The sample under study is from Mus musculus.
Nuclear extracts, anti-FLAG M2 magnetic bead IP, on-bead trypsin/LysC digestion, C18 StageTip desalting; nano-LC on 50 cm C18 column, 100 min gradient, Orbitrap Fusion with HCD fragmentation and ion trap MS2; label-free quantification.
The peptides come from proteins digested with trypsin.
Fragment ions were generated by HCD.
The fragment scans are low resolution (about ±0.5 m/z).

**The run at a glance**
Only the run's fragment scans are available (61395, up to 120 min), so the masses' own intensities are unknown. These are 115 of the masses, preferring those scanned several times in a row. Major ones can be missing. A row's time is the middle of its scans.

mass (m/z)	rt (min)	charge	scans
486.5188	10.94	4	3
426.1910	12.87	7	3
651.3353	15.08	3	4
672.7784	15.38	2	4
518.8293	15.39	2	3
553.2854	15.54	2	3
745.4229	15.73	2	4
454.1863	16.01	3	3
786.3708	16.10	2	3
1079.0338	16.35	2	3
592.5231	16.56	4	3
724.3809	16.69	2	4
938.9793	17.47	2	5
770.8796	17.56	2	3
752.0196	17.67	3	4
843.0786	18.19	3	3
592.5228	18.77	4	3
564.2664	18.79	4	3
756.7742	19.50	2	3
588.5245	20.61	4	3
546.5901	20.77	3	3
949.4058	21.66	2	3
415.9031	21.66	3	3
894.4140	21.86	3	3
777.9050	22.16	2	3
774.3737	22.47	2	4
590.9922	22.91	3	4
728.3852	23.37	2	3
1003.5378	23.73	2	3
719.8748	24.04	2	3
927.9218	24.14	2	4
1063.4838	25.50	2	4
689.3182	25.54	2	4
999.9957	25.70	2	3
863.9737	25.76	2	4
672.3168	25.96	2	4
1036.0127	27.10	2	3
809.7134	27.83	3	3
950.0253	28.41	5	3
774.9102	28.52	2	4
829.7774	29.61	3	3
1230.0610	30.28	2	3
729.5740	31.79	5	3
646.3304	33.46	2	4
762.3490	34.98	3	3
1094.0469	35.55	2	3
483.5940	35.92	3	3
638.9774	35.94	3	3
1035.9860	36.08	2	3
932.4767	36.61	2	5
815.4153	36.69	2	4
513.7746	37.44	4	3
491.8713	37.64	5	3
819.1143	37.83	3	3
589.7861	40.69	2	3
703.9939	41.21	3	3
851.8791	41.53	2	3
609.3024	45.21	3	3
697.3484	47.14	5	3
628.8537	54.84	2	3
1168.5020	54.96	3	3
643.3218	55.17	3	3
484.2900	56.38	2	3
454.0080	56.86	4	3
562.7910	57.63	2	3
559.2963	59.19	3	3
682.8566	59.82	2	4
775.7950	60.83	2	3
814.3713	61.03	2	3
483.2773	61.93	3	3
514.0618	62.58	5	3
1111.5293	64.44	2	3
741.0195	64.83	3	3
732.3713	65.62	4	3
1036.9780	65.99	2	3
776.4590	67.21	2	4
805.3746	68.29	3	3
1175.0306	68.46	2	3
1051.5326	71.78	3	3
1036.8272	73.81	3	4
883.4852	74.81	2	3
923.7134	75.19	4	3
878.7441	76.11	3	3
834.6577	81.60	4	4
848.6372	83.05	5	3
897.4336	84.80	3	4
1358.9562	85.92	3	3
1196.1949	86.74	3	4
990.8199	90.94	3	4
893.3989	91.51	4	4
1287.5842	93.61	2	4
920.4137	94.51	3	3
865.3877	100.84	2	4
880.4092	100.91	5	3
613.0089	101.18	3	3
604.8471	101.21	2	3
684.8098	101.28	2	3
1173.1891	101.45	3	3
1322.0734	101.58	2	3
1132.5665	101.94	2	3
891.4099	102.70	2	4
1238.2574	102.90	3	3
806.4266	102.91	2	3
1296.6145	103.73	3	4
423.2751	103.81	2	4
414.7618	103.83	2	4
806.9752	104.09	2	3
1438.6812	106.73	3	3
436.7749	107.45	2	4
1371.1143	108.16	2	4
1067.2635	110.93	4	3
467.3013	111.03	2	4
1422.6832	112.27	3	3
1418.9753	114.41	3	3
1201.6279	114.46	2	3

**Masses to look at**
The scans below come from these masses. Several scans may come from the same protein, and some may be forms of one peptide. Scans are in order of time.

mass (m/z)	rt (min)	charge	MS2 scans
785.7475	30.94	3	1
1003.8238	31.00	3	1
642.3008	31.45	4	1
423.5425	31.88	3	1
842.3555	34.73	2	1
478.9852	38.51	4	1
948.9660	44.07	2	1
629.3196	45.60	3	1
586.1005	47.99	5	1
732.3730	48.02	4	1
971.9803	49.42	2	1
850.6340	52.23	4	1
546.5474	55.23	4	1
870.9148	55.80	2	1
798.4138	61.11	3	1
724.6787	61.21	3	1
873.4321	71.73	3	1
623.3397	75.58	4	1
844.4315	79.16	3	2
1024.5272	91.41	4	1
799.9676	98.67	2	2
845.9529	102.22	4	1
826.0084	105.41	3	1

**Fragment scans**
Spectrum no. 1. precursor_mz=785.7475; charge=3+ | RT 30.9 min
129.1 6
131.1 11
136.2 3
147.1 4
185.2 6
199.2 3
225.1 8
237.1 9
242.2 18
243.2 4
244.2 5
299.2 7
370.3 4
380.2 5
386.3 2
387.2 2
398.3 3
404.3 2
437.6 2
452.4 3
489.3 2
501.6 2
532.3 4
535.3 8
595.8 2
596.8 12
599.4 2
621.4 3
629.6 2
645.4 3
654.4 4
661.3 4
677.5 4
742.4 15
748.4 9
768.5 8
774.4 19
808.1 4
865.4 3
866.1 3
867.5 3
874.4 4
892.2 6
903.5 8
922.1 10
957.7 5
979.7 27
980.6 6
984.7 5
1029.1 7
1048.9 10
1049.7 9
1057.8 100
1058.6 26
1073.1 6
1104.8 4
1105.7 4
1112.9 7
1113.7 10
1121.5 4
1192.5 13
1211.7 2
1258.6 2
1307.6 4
Peaks accounted for: y1 +K 147.1, y3 +QE 404.3, y4 +K 532.3, y5 +E 661.3, y7 +NQ 903.5, y7^2 452.4, y10 +QQV 1258.6, y13^2 +RTV 808.1, y14^2 +D 865.4, y15^2 +L 922.1, y16^2 +D 979.7, y17^2 +V 1029.1, y18^2 +G 1057.8, y19^2 +Q 1121.5, y19^3 748.4, b2 +LQ 242.2, b3 +G 299.2, b4 +V 398.3, b12^2 677.5, y1-H2O 129.1, y3-H2O 386.3, y8-H2O 984.7, b2-NH3 225.1, b4-H2O 380.2, a4 370.3, y19-H2O^3 or y19-NH3^3 742.4, y18-H2O^2 or y18-NH3^2 1048.9
Peptide call: LQGVDLDRTVQQVNQEKQEK
Probability correct: 99%
Other candidates: none in contention
From: DNA repair protein RAD50 (Rad50, P70388)

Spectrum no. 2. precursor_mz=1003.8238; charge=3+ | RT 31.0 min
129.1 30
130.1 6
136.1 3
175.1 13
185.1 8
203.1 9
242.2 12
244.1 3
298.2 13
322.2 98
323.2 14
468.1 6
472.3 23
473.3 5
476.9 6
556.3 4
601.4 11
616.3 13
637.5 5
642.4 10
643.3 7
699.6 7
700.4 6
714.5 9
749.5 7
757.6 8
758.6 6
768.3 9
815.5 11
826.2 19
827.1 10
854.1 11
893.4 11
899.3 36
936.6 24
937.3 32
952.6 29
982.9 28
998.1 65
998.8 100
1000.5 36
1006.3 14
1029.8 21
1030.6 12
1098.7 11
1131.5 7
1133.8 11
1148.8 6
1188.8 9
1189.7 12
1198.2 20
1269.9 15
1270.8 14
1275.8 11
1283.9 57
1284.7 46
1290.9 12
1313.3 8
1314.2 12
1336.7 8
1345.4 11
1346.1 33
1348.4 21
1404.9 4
Peaks accounted for: y1 +R 175.1, y4 +PLS 472.3, y5 +E 601.4, y6 +I 714.5, y7 +T 815.5, y8 +H 952.6, y8^2 476.9, y13^2 757.6, y14^2 +H 826.2, y19^2 1133.8, y22^2 +GDQ 1283.9, y24^3 +LK 936.6, b2 +TT 203.1, b6 616.3, b18^2 1029.8, b20^2 +HT 1148.8, b22^2 +IE 1269.9, y2-H2O 244.1, y20-H2O^2 1188.8, b2-H2O 185.1, b3-H2O 298.2, b9-NH3 1000.5, y11^2 or b17-H2O^3 642.4, p-H2O^3 998.1
Peptide call: TTLKGDQSWITKHDDSEDHTIEPLSR
Probability correct: 99%
Other candidates: none in contention
From: Zinc finger protein 185 (Zfp185, G5E8W8)

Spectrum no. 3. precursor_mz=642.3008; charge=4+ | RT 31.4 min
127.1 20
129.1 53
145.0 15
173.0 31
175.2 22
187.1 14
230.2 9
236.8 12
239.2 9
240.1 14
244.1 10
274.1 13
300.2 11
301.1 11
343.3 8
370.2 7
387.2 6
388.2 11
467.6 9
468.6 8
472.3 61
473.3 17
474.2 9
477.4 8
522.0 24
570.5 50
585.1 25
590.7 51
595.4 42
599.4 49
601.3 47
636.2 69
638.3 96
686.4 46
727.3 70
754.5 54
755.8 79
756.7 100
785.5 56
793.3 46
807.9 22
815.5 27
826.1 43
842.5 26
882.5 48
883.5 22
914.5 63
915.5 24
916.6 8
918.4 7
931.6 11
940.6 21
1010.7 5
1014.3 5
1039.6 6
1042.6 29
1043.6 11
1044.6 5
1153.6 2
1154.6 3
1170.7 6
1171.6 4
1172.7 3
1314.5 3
Relative to scan 2, the neutral mass is about 443.28 Da lighter. The peaks in common include that scan's y1, y4, y5, y7 and y14^2. Shifted by that mass, divided by the ion's charge: scan 2's b6 to 173.0 (b2 here), b18^2 to 807.9 (b14^2 here).
Peaks accounted for: y1 +R 175.2, y4 +PLS 472.3, y4^2 236.8, y5 +E 601.3, y7 +TI 815.5, y14^2 826.1, y16^2 +TK 940.6, y18^3 +WI 727.3, b2 +GD 173.0, b3 +Q 301.1, b4 +S 388.2, b14^2 807.9, y2-H2O 244.1, y16-H2O^2 931.6, b4-H2O 370.2, a2 145.0, y4 iso1 473.3
Peptide call: GDQSWITKHDDSEDHTIEPLSR
Probability correct: 99%
Other candidates: none in contention
From: Zinc finger protein 185 (Zfp185, G5E8W8)

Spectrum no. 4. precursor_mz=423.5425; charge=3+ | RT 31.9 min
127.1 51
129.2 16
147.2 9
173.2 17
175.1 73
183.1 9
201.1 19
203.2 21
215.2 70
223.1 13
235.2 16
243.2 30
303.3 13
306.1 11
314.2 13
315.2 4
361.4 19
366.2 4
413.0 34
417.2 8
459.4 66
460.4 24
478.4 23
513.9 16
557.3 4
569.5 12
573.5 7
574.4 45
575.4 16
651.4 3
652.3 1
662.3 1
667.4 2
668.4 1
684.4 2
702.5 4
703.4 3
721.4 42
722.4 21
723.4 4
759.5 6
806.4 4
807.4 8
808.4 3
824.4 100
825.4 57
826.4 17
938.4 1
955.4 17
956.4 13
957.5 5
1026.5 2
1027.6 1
Peaks accounted for: y1 +R 175.1, y2 +K 303.3, y4 +GV 459.4, y5 +D 574.4, y6 +F 721.4, y6^2 361.4, y7 +C 824.4, y7^2 413.0, y8 +M 955.4, y8^2 478.4, y9 +A 1026.5, y9^2 513.9, b2 +LE 243.2, b3 +A 314.2, b4^2 +M 223.1, y5-NH3 557.3, y7-H2O 806.4, y7-NH3 807.4, a2 215.2, y4 iso1 460.4, y5 iso1 575.4, y6 iso1 722.4, y7-NH3 iso1 808.4, y7 iso1 825.4, y8 iso1 956.4, y9 iso1 1027.6
Peptide call: LEAMCFDGVKR
Probability correct: 99%
Other candidates: none in contention
From: Eukaryotic translation initiation factor 1A, X-chromosomal (Eif1ax, Q8BMJ3)

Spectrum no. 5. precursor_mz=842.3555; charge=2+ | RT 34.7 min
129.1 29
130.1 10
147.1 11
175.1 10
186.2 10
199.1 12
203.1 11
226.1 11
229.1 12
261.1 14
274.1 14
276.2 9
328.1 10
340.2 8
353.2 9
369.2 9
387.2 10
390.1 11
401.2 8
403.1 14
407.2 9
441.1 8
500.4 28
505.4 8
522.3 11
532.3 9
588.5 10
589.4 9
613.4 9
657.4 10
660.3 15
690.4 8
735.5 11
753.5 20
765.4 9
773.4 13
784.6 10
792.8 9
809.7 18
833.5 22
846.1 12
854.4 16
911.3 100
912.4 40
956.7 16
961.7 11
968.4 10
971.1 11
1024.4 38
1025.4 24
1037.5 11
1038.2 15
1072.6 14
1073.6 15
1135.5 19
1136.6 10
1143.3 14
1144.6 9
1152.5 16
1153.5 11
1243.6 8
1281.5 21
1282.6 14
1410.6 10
Peaks accounted for: y1 +K 147.1, y2 +E 276.2, y3 +M 407.2, y4 +D 522.3, y7 +TCQ 854.4, y8 +G 911.3, y9 +L 1024.4, y10 +Q 1152.5, y11 +E 1281.5, y12 +E 1410.6, b3 +AAM 274.1, b4 +E 403.1, b5 +E 532.3, b6 +Q 660.3, b7 +L 773.4, y1-H2O 129.1, y3-NH3 390.1, y4-NH3 505.4, y10-NH3 1135.5, p-H2O^2 833.5, y8 iso1 912.4, y9 iso1 1025.4, y10-NH3 iso1 1136.6, y10 iso1 1153.5, y11 iso1 1282.6
Peptide call: AAMEEQLGTCQDMEK
Probability correct: 99%
Other candidates: none in contention
From: Adenomatous polyposis coli protein (Apc, Q61315)

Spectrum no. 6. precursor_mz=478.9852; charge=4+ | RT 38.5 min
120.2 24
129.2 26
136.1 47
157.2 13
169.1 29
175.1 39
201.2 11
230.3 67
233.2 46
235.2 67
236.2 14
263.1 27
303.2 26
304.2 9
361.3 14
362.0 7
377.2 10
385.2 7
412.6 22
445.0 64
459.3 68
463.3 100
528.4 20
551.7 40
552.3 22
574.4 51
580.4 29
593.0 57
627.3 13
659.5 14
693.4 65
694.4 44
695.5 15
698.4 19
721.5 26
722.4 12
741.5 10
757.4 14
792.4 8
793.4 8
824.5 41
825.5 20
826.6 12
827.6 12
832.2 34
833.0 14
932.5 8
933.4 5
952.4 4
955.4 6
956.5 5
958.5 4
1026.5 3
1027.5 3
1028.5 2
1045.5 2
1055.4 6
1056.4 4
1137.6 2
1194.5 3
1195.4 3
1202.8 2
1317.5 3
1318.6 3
Against scan 4, this peptide measures about 644.31 Da heavier. Recurring here: scan 4's y4, y5, y6, y6^2, y7, y7^2, y8 and y9. Moved by the same mass: that scan's b3 to 958.5 (b9 here).
Peaks accounted for: y1 +R 175.1, y2 +K 303.2, y4 +GV 459.3, y4^2 230.3, y5 +D 574.4, y6 +F 721.5, y6^2 361.3, y7 +C 824.5, y7^2 412.6, y8 +M 955.4, y9 +A 1026.5, y13^2 741.5, y15^3 +GN 551.7, b9 958.5, b16^3 580.4, y1-H2O 157.2, y10-H2O 1137.6, b6-H2O 627.3, a2 233.2, imm(F) 120.2, y6 iso1 722.4, y7 iso1 825.5, y8 iso1 956.5
Peptide call: M[Oxidation]LGNGRLEAMCFDGVKR
Probability correct: 98%
Other candidates: none in contention
From: Eukaryotic translation initiation factor 1A, X-chromosomal (Eif1ax, Q8BMJ3)

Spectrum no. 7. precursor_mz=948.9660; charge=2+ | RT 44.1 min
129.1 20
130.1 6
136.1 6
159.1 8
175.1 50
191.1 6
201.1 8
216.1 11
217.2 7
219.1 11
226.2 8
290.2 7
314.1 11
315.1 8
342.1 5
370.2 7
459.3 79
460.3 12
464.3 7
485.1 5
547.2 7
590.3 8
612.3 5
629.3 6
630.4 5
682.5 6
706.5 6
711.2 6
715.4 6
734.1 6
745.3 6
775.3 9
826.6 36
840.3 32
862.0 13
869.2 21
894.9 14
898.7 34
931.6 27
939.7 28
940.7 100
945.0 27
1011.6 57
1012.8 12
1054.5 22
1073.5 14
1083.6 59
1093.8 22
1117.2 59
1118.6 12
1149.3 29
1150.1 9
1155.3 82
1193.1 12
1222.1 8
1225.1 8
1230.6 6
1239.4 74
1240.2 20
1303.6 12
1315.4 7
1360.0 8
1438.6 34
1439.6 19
Peaks accounted for: y1 +R 175.1, y4 +GVK 459.3, b6 629.3, b10 1073.5, b13 +CFD 1438.6, b16^2 +GVK 862.0, b6-NH3 612.3, p-H2O^2 939.7, y4 iso1 460.3, b13 iso1 1439.6
Peptide call: MLGNGRLEAMCFDGVKR
Probability correct: 90%
Other candidates: none in contention
From: Eukaryotic translation initiation factor 1A, X-chromosomal (Eif1ax, Q8BMJ3)

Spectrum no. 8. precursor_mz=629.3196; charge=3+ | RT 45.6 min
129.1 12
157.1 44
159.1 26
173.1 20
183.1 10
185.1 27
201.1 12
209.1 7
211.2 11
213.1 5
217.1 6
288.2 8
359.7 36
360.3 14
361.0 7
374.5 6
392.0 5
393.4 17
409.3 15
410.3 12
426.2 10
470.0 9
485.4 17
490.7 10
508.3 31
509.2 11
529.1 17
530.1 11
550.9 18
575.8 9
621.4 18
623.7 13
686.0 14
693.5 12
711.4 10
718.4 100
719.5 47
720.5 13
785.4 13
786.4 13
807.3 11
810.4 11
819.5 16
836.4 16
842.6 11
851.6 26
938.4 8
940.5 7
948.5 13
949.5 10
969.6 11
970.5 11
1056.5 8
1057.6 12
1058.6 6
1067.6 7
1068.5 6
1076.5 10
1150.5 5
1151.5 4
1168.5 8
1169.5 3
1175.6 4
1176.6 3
Peaks accounted for: y3 +FSR 409.3, y4 +V 508.3, y5 +L 621.4, y6 +P 718.4, y6^2 359.7, y7 +T 819.5, y8 +E 948.5, y9 +Q 1076.5, y10 +V 1175.6, y14^2 851.6, b2 +SP 185.1, b6 711.4, b7 +V 810.4, b8 +Q 938.4, b8^2 470.0, b9 +E 1067.6, b10 +T 1168.5, y14-H2O^2 842.6, b10-H2O 1150.5, b10-H2O^2 575.8, a2 or y1-H2O 157.1, y4 iso1 509.2, y6 iso1 719.5, y8 iso1 949.5, b10 iso1 1169.5, y10 iso1 1176.6
Peptide call: SPPEHYVQETPLVFSR
Probability correct: 99%
Other candidates: none in contention
From: Adenomatous polyposis coli protein (Apc, Q61315)

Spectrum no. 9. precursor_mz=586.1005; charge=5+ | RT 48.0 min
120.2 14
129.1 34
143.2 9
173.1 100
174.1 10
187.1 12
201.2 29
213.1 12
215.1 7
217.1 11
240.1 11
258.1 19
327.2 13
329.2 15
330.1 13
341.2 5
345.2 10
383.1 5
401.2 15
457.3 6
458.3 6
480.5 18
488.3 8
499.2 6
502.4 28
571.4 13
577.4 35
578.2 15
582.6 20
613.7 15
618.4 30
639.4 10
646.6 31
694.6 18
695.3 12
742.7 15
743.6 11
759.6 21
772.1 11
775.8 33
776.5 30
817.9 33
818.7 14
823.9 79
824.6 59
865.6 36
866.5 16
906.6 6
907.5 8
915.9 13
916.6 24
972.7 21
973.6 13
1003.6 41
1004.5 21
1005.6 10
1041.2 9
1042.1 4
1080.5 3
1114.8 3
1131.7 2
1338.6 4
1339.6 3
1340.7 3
Peaks accounted for: y3 +GPR 329.2, y4 +K 457.3, y5 +N 571.4, y8 +FTS 906.6, y9 +P 1003.6, y9^2 502.4, y10 +K 1131.7, y12^2 +EE 695.3, y15^2 +PDQ 865.6, y15^3 577.4, y16^2 +T 915.9, y17^2 +L 972.7, y18^2 +H 1041.2, y18^3 694.6, y20^3 +PF 775.8, y22^3 +GS 823.9, b3 +SGI 258.1, b4 +S 345.2, b4^2 173.1, b5 +L 458.3, b3-H2O 240.1, b4-H2O 327.2, y13^2 or y7 759.6, p-H2O^5 582.6, imm(F) 120.2, y9 iso1 1004.5
Peptide call: SGISLGSPFHLTPDQEEKPFTSNKGPR
Probability correct: 99%
Other candidates: none in contention
From: Adenomatous polyposis coli protein (Apc, Q61315)

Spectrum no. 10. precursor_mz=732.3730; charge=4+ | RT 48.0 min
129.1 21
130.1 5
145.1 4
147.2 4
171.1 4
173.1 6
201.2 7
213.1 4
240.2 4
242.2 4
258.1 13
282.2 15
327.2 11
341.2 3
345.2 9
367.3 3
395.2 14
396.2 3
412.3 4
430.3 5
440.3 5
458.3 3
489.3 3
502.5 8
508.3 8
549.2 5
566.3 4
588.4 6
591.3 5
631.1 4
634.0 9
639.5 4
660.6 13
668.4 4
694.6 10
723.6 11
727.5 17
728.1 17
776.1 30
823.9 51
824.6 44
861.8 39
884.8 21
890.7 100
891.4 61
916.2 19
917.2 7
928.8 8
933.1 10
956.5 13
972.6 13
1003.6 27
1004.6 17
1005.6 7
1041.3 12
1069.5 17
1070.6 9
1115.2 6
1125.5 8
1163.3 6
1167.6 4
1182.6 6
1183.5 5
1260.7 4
The same neutral mass as scan 9, at another charge and at about the same time. The peaks in common include scan 9's y9, y9^2, y16^2, y17^2, y18^2, y18^3, y20^3 and y22^3.
Peaks accounted for: y9 1003.6, y9^2 502.5, y10^2 +K 566.3, y11 +E 1260.7, y16^2 916.2, y17^2 +L 972.6, y18^2 +H 1041.3, y18^3 694.6, y20^2 +PF 1163.3, y20^3 776.1, y22^3 +GS 823.9, y23^3 +L 861.8, y24^3 +S 890.7, b2 +SG 145.1, b3 +I 258.1, b4 +S 345.2, b5 +L 458.3, b20^3 723.6, b3-H2O 240.2, b4-H2O 327.2, a5 430.3, p-H2O^4 728.1, y9 iso1 1004.6
Peptide call: SGISLGSPFHLTPDQEEKPFTSNKGPR
Probability correct: 99%
Other candidates: none in contention
From: Adenomatous polyposis coli protein (Apc, Q61315)

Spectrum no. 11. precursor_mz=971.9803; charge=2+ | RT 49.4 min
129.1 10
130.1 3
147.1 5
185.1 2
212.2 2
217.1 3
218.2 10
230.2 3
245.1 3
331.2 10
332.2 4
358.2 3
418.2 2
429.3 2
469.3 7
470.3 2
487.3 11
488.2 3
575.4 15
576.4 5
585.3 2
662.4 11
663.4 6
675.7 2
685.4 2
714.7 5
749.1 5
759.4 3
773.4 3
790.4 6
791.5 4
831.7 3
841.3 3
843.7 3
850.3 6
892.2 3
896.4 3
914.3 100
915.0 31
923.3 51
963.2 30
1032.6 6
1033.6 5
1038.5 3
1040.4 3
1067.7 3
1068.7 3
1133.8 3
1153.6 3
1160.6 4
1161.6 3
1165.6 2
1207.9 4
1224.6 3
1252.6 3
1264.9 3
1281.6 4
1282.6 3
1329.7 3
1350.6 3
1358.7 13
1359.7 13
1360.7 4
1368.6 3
Peaks accounted for: y1 +K 147.1, y2 +A 218.2, y5 +PFL 575.4, y6 +S 662.4, y7 +Q 790.4, y9 +EL 1032.6, y10 +Q 1160.6, y12 +PT 1358.7, b2 +KT 230.2, b4 +TS 418.2, b5 +S[Phospho] 585.3, b9 1040.4, b10 +L 1153.6, b11 +Q 1281.6, b12 +S 1368.6, y1-H2O 129.1, y7-NH3 773.4, b2-H2O 212.2, b5-H3PO4 487.3, b7-H3PO4 685.4, b12-H2O 1350.6, b3 or y3 331.2, p-H3PO4^2 923.3, p-H2O^2 963.2, b5-H3PO4 iso1 488.2, y5 iso1 576.4, y6 iso1 663.4, y7 iso1 791.5, y9 iso1 1033.6, y10 iso1 1161.6, b11 iso1 1282.6, y12 iso1 1359.7
Peptide call: KTTSS[Phospho]PTQELQSPFLAK
Probability correct: 95%
Other candidates: none in contention
From: Zinc finger protein 185 (Zfp185, G5E8W8)

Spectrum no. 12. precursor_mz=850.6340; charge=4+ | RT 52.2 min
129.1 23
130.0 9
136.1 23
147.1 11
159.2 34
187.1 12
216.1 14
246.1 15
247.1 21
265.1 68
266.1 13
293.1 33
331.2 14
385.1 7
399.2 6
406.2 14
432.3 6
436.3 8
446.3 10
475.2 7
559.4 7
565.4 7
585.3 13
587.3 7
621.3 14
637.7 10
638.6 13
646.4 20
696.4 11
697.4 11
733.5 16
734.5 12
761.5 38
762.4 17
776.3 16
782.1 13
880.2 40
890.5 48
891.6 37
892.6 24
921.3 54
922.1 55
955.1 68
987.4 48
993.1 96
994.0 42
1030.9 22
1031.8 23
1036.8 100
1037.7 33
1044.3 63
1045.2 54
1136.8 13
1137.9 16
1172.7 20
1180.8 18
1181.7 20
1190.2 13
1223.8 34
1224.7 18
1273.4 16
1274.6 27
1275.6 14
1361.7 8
Peaks accounted for: y1 +K 147.1, y3 +LA 331.2, y4 +D 446.3, y5 +L 559.4, y6 +S 646.4, y7 +D 761.5, y8 +E 890.5, y12 1274.6, y13 +S 1361.7, y20^2 1044.3, y20^3 696.4, y22^2 +GK 1136.8, y24^2 +SS 1223.8, y25^2 +V 1273.4, y27^3 +SE 921.3, y28^3 +T 955.1, y29^3 +N 993.1, y30^3 +M 1036.8, b2 +EY 293.1, y1-H2O 129.1, b3-H2O 406.2, b5-H2O 621.3, b23-H2O^2 1190.2, a2 265.1, imm(Y) 136.1, y7 iso1 762.4, y12 iso1 1275.6
Peptide call: EYMNTSEVSSGKPVSSHCDSPSSIEDSLDLAK
Probability correct: 99%
Other candidates: none in contention
From: Zinc finger protein 185 (Zfp185, G5E8W8)

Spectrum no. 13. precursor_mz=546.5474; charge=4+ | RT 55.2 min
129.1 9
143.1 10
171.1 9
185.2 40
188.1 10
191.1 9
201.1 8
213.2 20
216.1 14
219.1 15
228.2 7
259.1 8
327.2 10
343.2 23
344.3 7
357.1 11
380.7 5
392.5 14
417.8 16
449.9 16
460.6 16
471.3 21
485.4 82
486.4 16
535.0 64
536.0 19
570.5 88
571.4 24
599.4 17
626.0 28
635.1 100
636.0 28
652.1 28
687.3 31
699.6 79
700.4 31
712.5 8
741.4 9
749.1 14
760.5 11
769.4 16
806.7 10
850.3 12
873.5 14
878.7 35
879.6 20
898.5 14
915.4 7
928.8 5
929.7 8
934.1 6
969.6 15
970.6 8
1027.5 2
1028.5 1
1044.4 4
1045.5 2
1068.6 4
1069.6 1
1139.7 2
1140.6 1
Peaks accounted for: -
Peptide call: no reliable match

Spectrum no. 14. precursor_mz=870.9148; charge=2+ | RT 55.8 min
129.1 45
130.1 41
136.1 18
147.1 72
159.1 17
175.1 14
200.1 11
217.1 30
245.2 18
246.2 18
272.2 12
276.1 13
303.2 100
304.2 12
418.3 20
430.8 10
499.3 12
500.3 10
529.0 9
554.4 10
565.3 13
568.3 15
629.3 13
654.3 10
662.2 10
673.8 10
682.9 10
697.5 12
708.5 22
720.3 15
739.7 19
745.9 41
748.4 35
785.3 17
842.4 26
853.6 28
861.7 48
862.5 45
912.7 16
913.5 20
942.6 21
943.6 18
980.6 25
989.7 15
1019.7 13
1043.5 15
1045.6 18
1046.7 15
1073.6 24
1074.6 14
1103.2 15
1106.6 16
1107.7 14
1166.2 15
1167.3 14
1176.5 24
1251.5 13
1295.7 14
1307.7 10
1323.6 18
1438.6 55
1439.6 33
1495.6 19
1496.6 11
Against scan 7, the neutral mass is about 156.10 Da lighter. Shared peaks include scan 7's b6, b10 and b13. Shifted by that mass: scan 7's y4 to 303.2 (y3 here).
Peaks accounted for: y1 +K 147.1, y2 +V 246.2, y3 +G 303.2, y4 +D 418.3, y5 +F 565.3, b2 +ML 245.2, b6 629.3, b9 +LEA 942.6, b10 +M 1073.6, b11 +C 1176.5, b12 +F 1323.6, b13 +D 1438.6, b14 +G 1495.6, b14^2 748.4, y1-H2O 129.1, y12-H2O 1307.7, a2 217.1, a10 1045.6, a12 1295.7, y13^2 or b13^2 720.3, p-H2O^2 861.7, b10 iso1 1074.6
Peptide call: MLGNGRLEAMCFDGVK
Probability correct: 99%
Other candidates: none in contention
From: Eukaryotic translation initiation factor 1A, X-chromosomal (Eif1ax, Q8BMJ3)

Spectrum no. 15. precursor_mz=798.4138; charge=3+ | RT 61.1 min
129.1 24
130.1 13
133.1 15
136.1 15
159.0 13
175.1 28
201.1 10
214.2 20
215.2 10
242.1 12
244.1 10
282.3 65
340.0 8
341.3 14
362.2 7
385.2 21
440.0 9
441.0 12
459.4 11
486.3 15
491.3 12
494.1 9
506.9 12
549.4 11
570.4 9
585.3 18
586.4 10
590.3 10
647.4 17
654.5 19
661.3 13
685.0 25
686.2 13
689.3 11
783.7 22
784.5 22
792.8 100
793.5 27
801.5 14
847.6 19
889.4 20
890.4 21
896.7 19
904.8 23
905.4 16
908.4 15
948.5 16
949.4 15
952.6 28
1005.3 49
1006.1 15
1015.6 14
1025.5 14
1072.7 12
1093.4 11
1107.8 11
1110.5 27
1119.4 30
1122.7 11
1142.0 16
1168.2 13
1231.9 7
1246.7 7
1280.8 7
Peaks accounted for: y1 +R 175.1, y4^2 +MTR 282.3, y9 1107.8, y11^2 +NF 685.0, y15^2 905.4, y17^2 +SL 1005.3, y19^2 +ID 1119.4, b3 +RID 385.2, b5 +SL 585.3, b9 1025.5, b10^2 +N 570.4, y5-NH3 661.3, y7-H2O 889.4, y7-NH3 890.4, a1 129.1, a2 242.1, p-H2O^3 792.8
Peptide call: RIDSLPLTENFSLQTDMTRR
Probability correct: 99%
Other candidates: none in contention
From: Adenomatous polyposis coli protein (Apc, Q61315)

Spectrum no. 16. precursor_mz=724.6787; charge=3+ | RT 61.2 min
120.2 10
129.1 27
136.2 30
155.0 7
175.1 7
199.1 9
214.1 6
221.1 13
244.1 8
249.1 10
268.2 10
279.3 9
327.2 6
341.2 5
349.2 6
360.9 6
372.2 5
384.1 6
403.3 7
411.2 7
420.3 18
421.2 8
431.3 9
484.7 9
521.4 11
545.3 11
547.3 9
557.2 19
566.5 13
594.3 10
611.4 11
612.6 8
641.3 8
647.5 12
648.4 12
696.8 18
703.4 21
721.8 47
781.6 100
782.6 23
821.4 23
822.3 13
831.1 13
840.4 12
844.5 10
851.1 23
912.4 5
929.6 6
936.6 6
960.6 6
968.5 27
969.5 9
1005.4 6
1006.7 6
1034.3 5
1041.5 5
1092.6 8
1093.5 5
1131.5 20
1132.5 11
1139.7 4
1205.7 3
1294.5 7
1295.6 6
Peaks accounted for: y1 +R 175.1, y3 +SS 349.2, y4 +A 420.3, y5 +H 557.2, y5^2 279.3, y6^2 +Y 360.9, y7 +T 821.4, y7^2 411.2, y8 +F 968.5, y8^2 484.7, y9 +Y 1131.5, y9^2 566.5, y10 +Y 1294.5, y13^2 +PGL 781.6, y14^2 +V 831.1, b2 +FT 249.1, b3 +C[Dioxidation] 384.1, b5 +KV 611.4, b9 1041.5, b15^2 912.4, y2-H2O 244.1, y4-NH3 403.3, a2 221.1, b9^2 or y13^3 521.4, imm(Y) 136.2, y7 iso1 822.3, y8 iso1 969.5, y9 iso1 1132.5, y10 iso1 1295.6
Peptide call: FTC[Dioxidation]KVPGLYYFTYHASSR
Probability correct: 90%
Other candidates: none in contention
From: Complement C1q subcomponent subunit B (C1qb, P14106)

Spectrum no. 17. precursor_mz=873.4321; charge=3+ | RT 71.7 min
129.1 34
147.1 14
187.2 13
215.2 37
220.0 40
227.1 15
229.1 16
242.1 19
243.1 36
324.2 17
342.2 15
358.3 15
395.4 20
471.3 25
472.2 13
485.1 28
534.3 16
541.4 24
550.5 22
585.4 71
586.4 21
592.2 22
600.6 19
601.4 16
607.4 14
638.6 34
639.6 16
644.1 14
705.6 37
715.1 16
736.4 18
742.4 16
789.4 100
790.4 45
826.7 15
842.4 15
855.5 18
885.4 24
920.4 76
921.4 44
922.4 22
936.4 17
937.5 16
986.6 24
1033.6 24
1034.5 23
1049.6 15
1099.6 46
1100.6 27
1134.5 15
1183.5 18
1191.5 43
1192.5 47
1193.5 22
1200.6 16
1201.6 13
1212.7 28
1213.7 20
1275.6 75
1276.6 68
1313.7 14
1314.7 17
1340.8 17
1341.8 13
Peaks accounted for: y1 +K 147.1, y7 789.4, y7^2 395.4, y8 +M 920.4, y9 +I 1033.6, y10 +T 1134.5, y11 +G 1191.5, b2 +LK 242.1, b5 +N[Deamidated]DI 585.4, b11 1314.7, y1-H2O 129.1, b10-H2O 1183.5, b12-H2O^2 705.6, b5 iso1 586.4, y7 iso1 790.4, y8 iso1 921.4
Peptide call: LKN[Deamidated]DIEEQETLLGTIMPEEESAK
Probability correct: 45%
Other candidates: LKNDIEEQETLLGTIMPEEESAK with an M+1 precursor (25%); LKNDIEEQ[Deamidated]ETLLGTIMPEEESAK (25%)
From: DNA repair protein RAD50 (Rad50, P70388)

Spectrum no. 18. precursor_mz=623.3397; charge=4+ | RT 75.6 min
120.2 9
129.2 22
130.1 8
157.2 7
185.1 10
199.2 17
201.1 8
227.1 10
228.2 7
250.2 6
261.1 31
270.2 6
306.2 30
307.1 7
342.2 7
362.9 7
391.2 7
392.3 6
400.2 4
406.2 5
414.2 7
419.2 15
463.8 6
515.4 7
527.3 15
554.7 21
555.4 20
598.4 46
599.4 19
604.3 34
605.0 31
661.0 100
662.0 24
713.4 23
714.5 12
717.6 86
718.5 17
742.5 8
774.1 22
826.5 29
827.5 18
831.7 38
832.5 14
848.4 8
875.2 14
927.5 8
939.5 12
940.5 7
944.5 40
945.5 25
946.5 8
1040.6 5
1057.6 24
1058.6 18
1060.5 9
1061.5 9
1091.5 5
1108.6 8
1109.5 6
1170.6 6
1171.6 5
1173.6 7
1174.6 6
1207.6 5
Peaks accounted for: y2 +NK 261.1, y9 1108.6, y10 +V 1207.6, y10^2 604.3, y11^2 +L 661.0, y12^2 +I 717.6, y13^2 +I 774.1, y14^2 +D 831.7, y15^2 +S 875.2, b3 +KVW 414.2, b4 +I 527.3, b6 +NT 742.5, b8 +SD 944.5, b9 +I 1057.6, b10 +I 1170.6, y1-H2O 129.2, y9-NH3 1091.5, b8-NH3 927.5, b9-NH3 1040.6, y9^2 or y14^3 554.7, b8 iso1 945.5, b9 iso1 1058.6, y9 iso1 1109.5, b10 iso1 1171.6
Peptide call: KVWINTSDIILVGLRDYQDNK
Probability correct: 99%
Other candidates: none in contention
From: Eukaryotic translation initiation factor 1A, X-chromosomal (Eif1ax, Q8BMJ3)

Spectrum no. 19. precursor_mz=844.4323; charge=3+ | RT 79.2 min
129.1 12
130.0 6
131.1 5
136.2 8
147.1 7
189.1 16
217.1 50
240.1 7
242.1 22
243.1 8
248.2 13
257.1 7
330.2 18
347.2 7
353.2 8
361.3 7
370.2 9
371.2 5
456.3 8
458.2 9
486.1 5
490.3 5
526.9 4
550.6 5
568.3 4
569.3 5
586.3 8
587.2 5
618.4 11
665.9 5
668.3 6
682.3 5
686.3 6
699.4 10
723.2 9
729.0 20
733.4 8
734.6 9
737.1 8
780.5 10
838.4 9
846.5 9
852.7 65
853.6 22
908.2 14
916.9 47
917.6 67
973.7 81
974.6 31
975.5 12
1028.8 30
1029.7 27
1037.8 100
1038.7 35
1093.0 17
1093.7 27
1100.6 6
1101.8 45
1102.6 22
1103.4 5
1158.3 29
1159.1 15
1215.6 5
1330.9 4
Peaks accounted for: y1 +K 147.1, y2 +T 248.2, y3 +L 361.3, y4 +E 490.3, y5 +Q 618.4, y6 +D 733.4, y7 +L 846.5, y12^2 737.1, y13^2 +S 780.5, y15^2 +GS 852.7, y16^2 +E 916.9, y17^2 +L 973.7, y18^2 +Q 1037.8, y19^2 +Q 1101.8, y20^2 +L 1158.3, b2 +SE 217.1, b3 +L 330.2, b4 +Q 458.2, b5 +Q 586.3, b6 +L 699.4, b12 1330.9, b12^2 665.9, y1-H2O 129.1, y16-H2O^2 908.2, b5-H2O 568.3, b5-NH3 569.3, b6-NH3 682.3, a2 189.1, y19-H2O^2 or y19-NH3^2 1093.0, p-H2O^3 838.4
Peptide call: SELQQLEGSSDRILELDQELTK
Probability correct: 99%
Other candidates: none in contention
From: DNA repair protein RAD50 (Rad50, P70388)

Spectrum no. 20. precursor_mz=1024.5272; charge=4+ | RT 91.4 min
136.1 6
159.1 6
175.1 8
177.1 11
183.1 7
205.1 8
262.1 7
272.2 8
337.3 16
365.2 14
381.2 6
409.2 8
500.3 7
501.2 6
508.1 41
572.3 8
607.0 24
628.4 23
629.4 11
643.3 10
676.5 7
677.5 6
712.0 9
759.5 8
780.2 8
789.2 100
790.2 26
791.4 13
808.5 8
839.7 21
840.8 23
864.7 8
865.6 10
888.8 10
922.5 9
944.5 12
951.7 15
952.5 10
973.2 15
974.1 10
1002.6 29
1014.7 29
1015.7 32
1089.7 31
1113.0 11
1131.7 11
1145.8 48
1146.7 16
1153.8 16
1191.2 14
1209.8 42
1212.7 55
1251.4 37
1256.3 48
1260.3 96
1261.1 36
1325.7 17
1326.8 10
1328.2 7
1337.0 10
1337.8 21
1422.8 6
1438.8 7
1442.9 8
Peaks accounted for: y1 +R 175.1, y6 676.5, y9 +PQL 1014.7, y9^2 508.1, y11 +PT 1212.7, y11^2 607.0, y12 +L 1325.7, y13 +P 1422.8, y13^2 712.0, y16^2 +TPG 839.7, b4 500.3, b8 944.5, b16^2 973.2, b19^2 +TMI 1145.8, b20^2 +Q 1209.8, b21^2 +T 1260.3, b21^3 840.8, b23^2 +PG 1337.0, b21-H2O^2 1251.4, b23-H2O^2 1328.2, y7 or y15^2 789.2, imm(W) 159.1, y12 iso1 1326.8
Peptide call: RVEDESLDNTWLNRTDTMIQTPGPLPTPQLTSTVLR
Probability correct: 90%
Other candidates: none in contention
From: Cohesin subunit SA-1 (Stag1, Q9D3E6)

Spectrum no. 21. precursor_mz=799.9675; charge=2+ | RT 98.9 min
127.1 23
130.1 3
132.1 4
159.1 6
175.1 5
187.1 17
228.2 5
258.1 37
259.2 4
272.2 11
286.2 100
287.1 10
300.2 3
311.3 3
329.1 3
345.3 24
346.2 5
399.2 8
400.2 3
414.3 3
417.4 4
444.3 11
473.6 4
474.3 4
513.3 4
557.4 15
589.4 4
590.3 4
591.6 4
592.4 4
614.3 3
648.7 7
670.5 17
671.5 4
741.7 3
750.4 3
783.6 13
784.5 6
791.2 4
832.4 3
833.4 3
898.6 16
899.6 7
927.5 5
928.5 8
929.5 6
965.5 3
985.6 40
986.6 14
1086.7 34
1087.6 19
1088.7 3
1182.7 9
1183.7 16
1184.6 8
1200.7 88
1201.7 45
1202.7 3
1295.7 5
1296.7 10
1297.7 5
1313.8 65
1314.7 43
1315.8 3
Peaks accounted for: y1 +R 175.1, y3 +GL 345.3, y4 +V 444.3, y5 +L 557.4, y6 +I 670.5, y7 +I 783.6, y8 +D 898.6, y9 +S 985.6, y10 +T 1086.7, y11 +N 1200.7, y12 +I 1313.8, y13^2 +W 750.4, b2 +VW 286.2, b3 +I 399.2, b4 +N 513.3, b5 +T 614.3, y11-H2O 1182.7, y11-NH3 1183.7, y12-H2O 1295.7, y12-NH3 1296.7, a2 258.1, imm(W) 159.1, b3 iso1 400.2, y6 iso1 671.5, y7 iso1 784.5, y8 iso1 899.6, y9 iso1 986.6, y10 iso1 1087.6, y11-NH3 iso1 1184.6, y11 iso1 1201.7, y12-NH3 iso1 1297.7, y12 iso1 1314.7
Peptide call: VWINTSDIILVGLR
Probability correct: 99%
Other candidates: none in contention
From: Eukaryotic translation initiation factor 1A, X-chromosomal (Eif1ax, Q8BMJ3)

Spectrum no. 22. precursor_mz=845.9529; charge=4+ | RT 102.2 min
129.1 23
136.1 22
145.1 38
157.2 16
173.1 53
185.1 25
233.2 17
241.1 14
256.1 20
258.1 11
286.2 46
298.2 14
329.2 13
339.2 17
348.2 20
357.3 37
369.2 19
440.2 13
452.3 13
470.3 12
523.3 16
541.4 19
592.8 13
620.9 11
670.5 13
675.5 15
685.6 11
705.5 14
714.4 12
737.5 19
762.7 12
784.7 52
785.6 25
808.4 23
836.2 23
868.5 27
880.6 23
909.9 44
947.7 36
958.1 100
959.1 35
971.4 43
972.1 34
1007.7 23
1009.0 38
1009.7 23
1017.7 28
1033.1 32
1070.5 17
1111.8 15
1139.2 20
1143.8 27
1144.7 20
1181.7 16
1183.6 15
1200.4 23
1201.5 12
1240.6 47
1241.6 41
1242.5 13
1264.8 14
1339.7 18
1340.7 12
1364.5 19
Peaks accounted for: y6 705.5, y7 +Y 868.5, y10 +SEV 1183.6, y11 +G 1240.6, y11^2 620.9, y12 +V 1339.7, y12^2 670.5, y14^2 +PM 784.7, y17^2 +PFC 958.1, y18^2 +V 1007.7, y21^2 +GSK 1143.8, y22^2 +L 1200.4, y23^2 +E 1264.8, y25^2 +AQ 1364.5, y26^3 +I 947.7, y27^3 +A 971.4, y28^3 +L 1009.0, b2 +TA 173.1, b3 +L 286.2, b4 +A 357.3, b5 +L 470.3, b6 +A 541.4, y1-H2O 129.1, b4-H2O 339.2, b5-H2O 452.3, b6-H2O 523.3, a2 145.1, a4 329.2, a3 or y2-NH3 258.1, y16^2 or y25^3 909.9, imm(Y) 136.1, y11 iso1 1241.6, y12 iso1 1340.7
Peptide call: TALALAIAQELGSKVPFCPMVGSEVYSTEIKK
Probability correct: 99%
Other candidates: none in contention
From: RuvB-like 1 (Ruvbl1, P60122)

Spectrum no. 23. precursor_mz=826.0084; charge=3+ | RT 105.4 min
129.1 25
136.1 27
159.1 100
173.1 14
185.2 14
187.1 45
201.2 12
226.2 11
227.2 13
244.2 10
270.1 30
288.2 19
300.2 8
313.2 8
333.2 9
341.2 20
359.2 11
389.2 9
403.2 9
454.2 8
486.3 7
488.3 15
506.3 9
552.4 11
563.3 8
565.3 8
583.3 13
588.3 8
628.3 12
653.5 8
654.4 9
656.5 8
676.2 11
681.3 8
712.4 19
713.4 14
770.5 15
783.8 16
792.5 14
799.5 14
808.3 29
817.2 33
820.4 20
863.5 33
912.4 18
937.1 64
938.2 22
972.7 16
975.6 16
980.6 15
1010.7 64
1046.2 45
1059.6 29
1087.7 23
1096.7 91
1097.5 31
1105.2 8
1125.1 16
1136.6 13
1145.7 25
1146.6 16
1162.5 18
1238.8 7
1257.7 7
Peaks accounted for: y2 +HN 270.1, y5 +ES[Phospho]D 681.3, y9^2 563.3, y14^2 912.4, y16^2 +FF 1059.6, y18^2 +TA 1145.7, b2 +SV 187.1, b3 +T 288.2, b4 +A 359.2, b5 +F 506.3, b6 +F 653.5, y4-H3PO4 454.2, y5-H3PO4 583.3, y14-H3PO4^2 863.5, y15-H3PO4^2 937.1, y16-H3PO4^2 1010.7, y18-H3PO4^2 1096.7, y18-H2O^2 1136.6, b5-H2O 488.3, b4-H2O or y5^2 341.2, y6-H3PO4 or b12^2 712.4, y17-H3PO4^2 or b17^2 1046.2, p-H2O^3 820.4, imm(W) 159.1
Peptide call: SVTAFFNWLREAEDEES[Phospho]DHN
Probability correct: 80%
Other candidates: none in contention
From: Eukaryotic translation initiation factor 4 gamma 1 (Eif4g1, Q6NZJ6), if the peptide is right

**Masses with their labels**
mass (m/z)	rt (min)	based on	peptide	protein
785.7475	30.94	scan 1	LQGVDLDRTVQQVNQEKQEK	Rad50
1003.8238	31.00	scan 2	TTLKGDQSWITKHDDSEDHTIEPLSR	Zfp185
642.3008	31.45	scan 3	GDQSWITKHDDSEDHTIEPLSR	Zfp185
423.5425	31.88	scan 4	LEAMCFDGVKR	Eif1ax
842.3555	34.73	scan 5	AAMEEQLGTCQDMEK	Apc
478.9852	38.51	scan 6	M[Oxidation]LGNGRLEAMCFDGVKR	Eif1ax
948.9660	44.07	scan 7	MLGNGRLEAMCFDGVKR	Eif1ax
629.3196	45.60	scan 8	SPPEHYVQETPLVFSR	Apc
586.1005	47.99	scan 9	SGISLGSPFHLTPDQEEKPFTSNKGPR	Apc
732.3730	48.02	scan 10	SGISLGSPFHLTPDQEEKPFTSNKGPR	Apc
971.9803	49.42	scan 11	KTTSS[Phospho]PTQELQSPFLAK	Zfp185
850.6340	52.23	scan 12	EYMNTSEVSSGKPVSSHCDSPSSIEDSLDLAK	Zfp185
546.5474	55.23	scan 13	unknown	-
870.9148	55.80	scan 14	MLGNGRLEAMCFDGVK	Eif1ax
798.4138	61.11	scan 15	RIDSLPLTENFSLQTDMTRR	Apc
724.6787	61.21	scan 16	FTC[Dioxidation]KVPGLYYFTYHASSR	C1qb
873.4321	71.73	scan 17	LKN[Deamidated]DIEEQETLLGTIMPEEESAK (modification uncertain)	Rad50
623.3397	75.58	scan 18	KVWINTSDIILVGLRDYQDNK	Eif1ax
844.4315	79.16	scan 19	SELQQLEGSSDRILELDQELTK	Rad50
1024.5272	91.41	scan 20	RVEDESLDNTWLNRTDTMIQTPGPLPTPQLTSTVLR	Stag1
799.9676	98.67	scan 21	VWINTSDIILVGLR	Eif1ax
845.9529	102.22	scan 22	TALALAIAQELGSKVPFCPMVGSEVYSTEIKK	Ruvbl1
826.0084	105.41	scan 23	SVTAFFNWLREAEDEES[Phospho]DHN (uncertain)	Eif4g1, if the peptide is right

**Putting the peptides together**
- Scans 1, 17 and 19: 3 peptides of DNA repair protein RAD50 (Rad50, P70388). These scans cover residues 462-483, 764-786 and 816-835 of its 1312 residues.
- Scans 2, 3, 11 and 12: 4 peptides of Zinc finger protein 185 (Zfp185, G5E8W8). These scans cover residues 33-58, 196-212 and 378-409 of its 486 residues.
- Scans 4, 6, 7, 14, 18 and 21: 5 peptides of Eukaryotic translation initiation factor 1A, X-chromosomal (Eif1ax, Q8BMJ3). These scans cover residues 41-57 and 68-88 of its 144 residues.
- Scans 5, 8, 9, 10 and 15: 4 peptides of Adenomatous polyposis coli protein (Apc, Q61315). These scans cover residues 166-185, 196-210, 1370-1385 and 2140-2166 of its 2845 residues.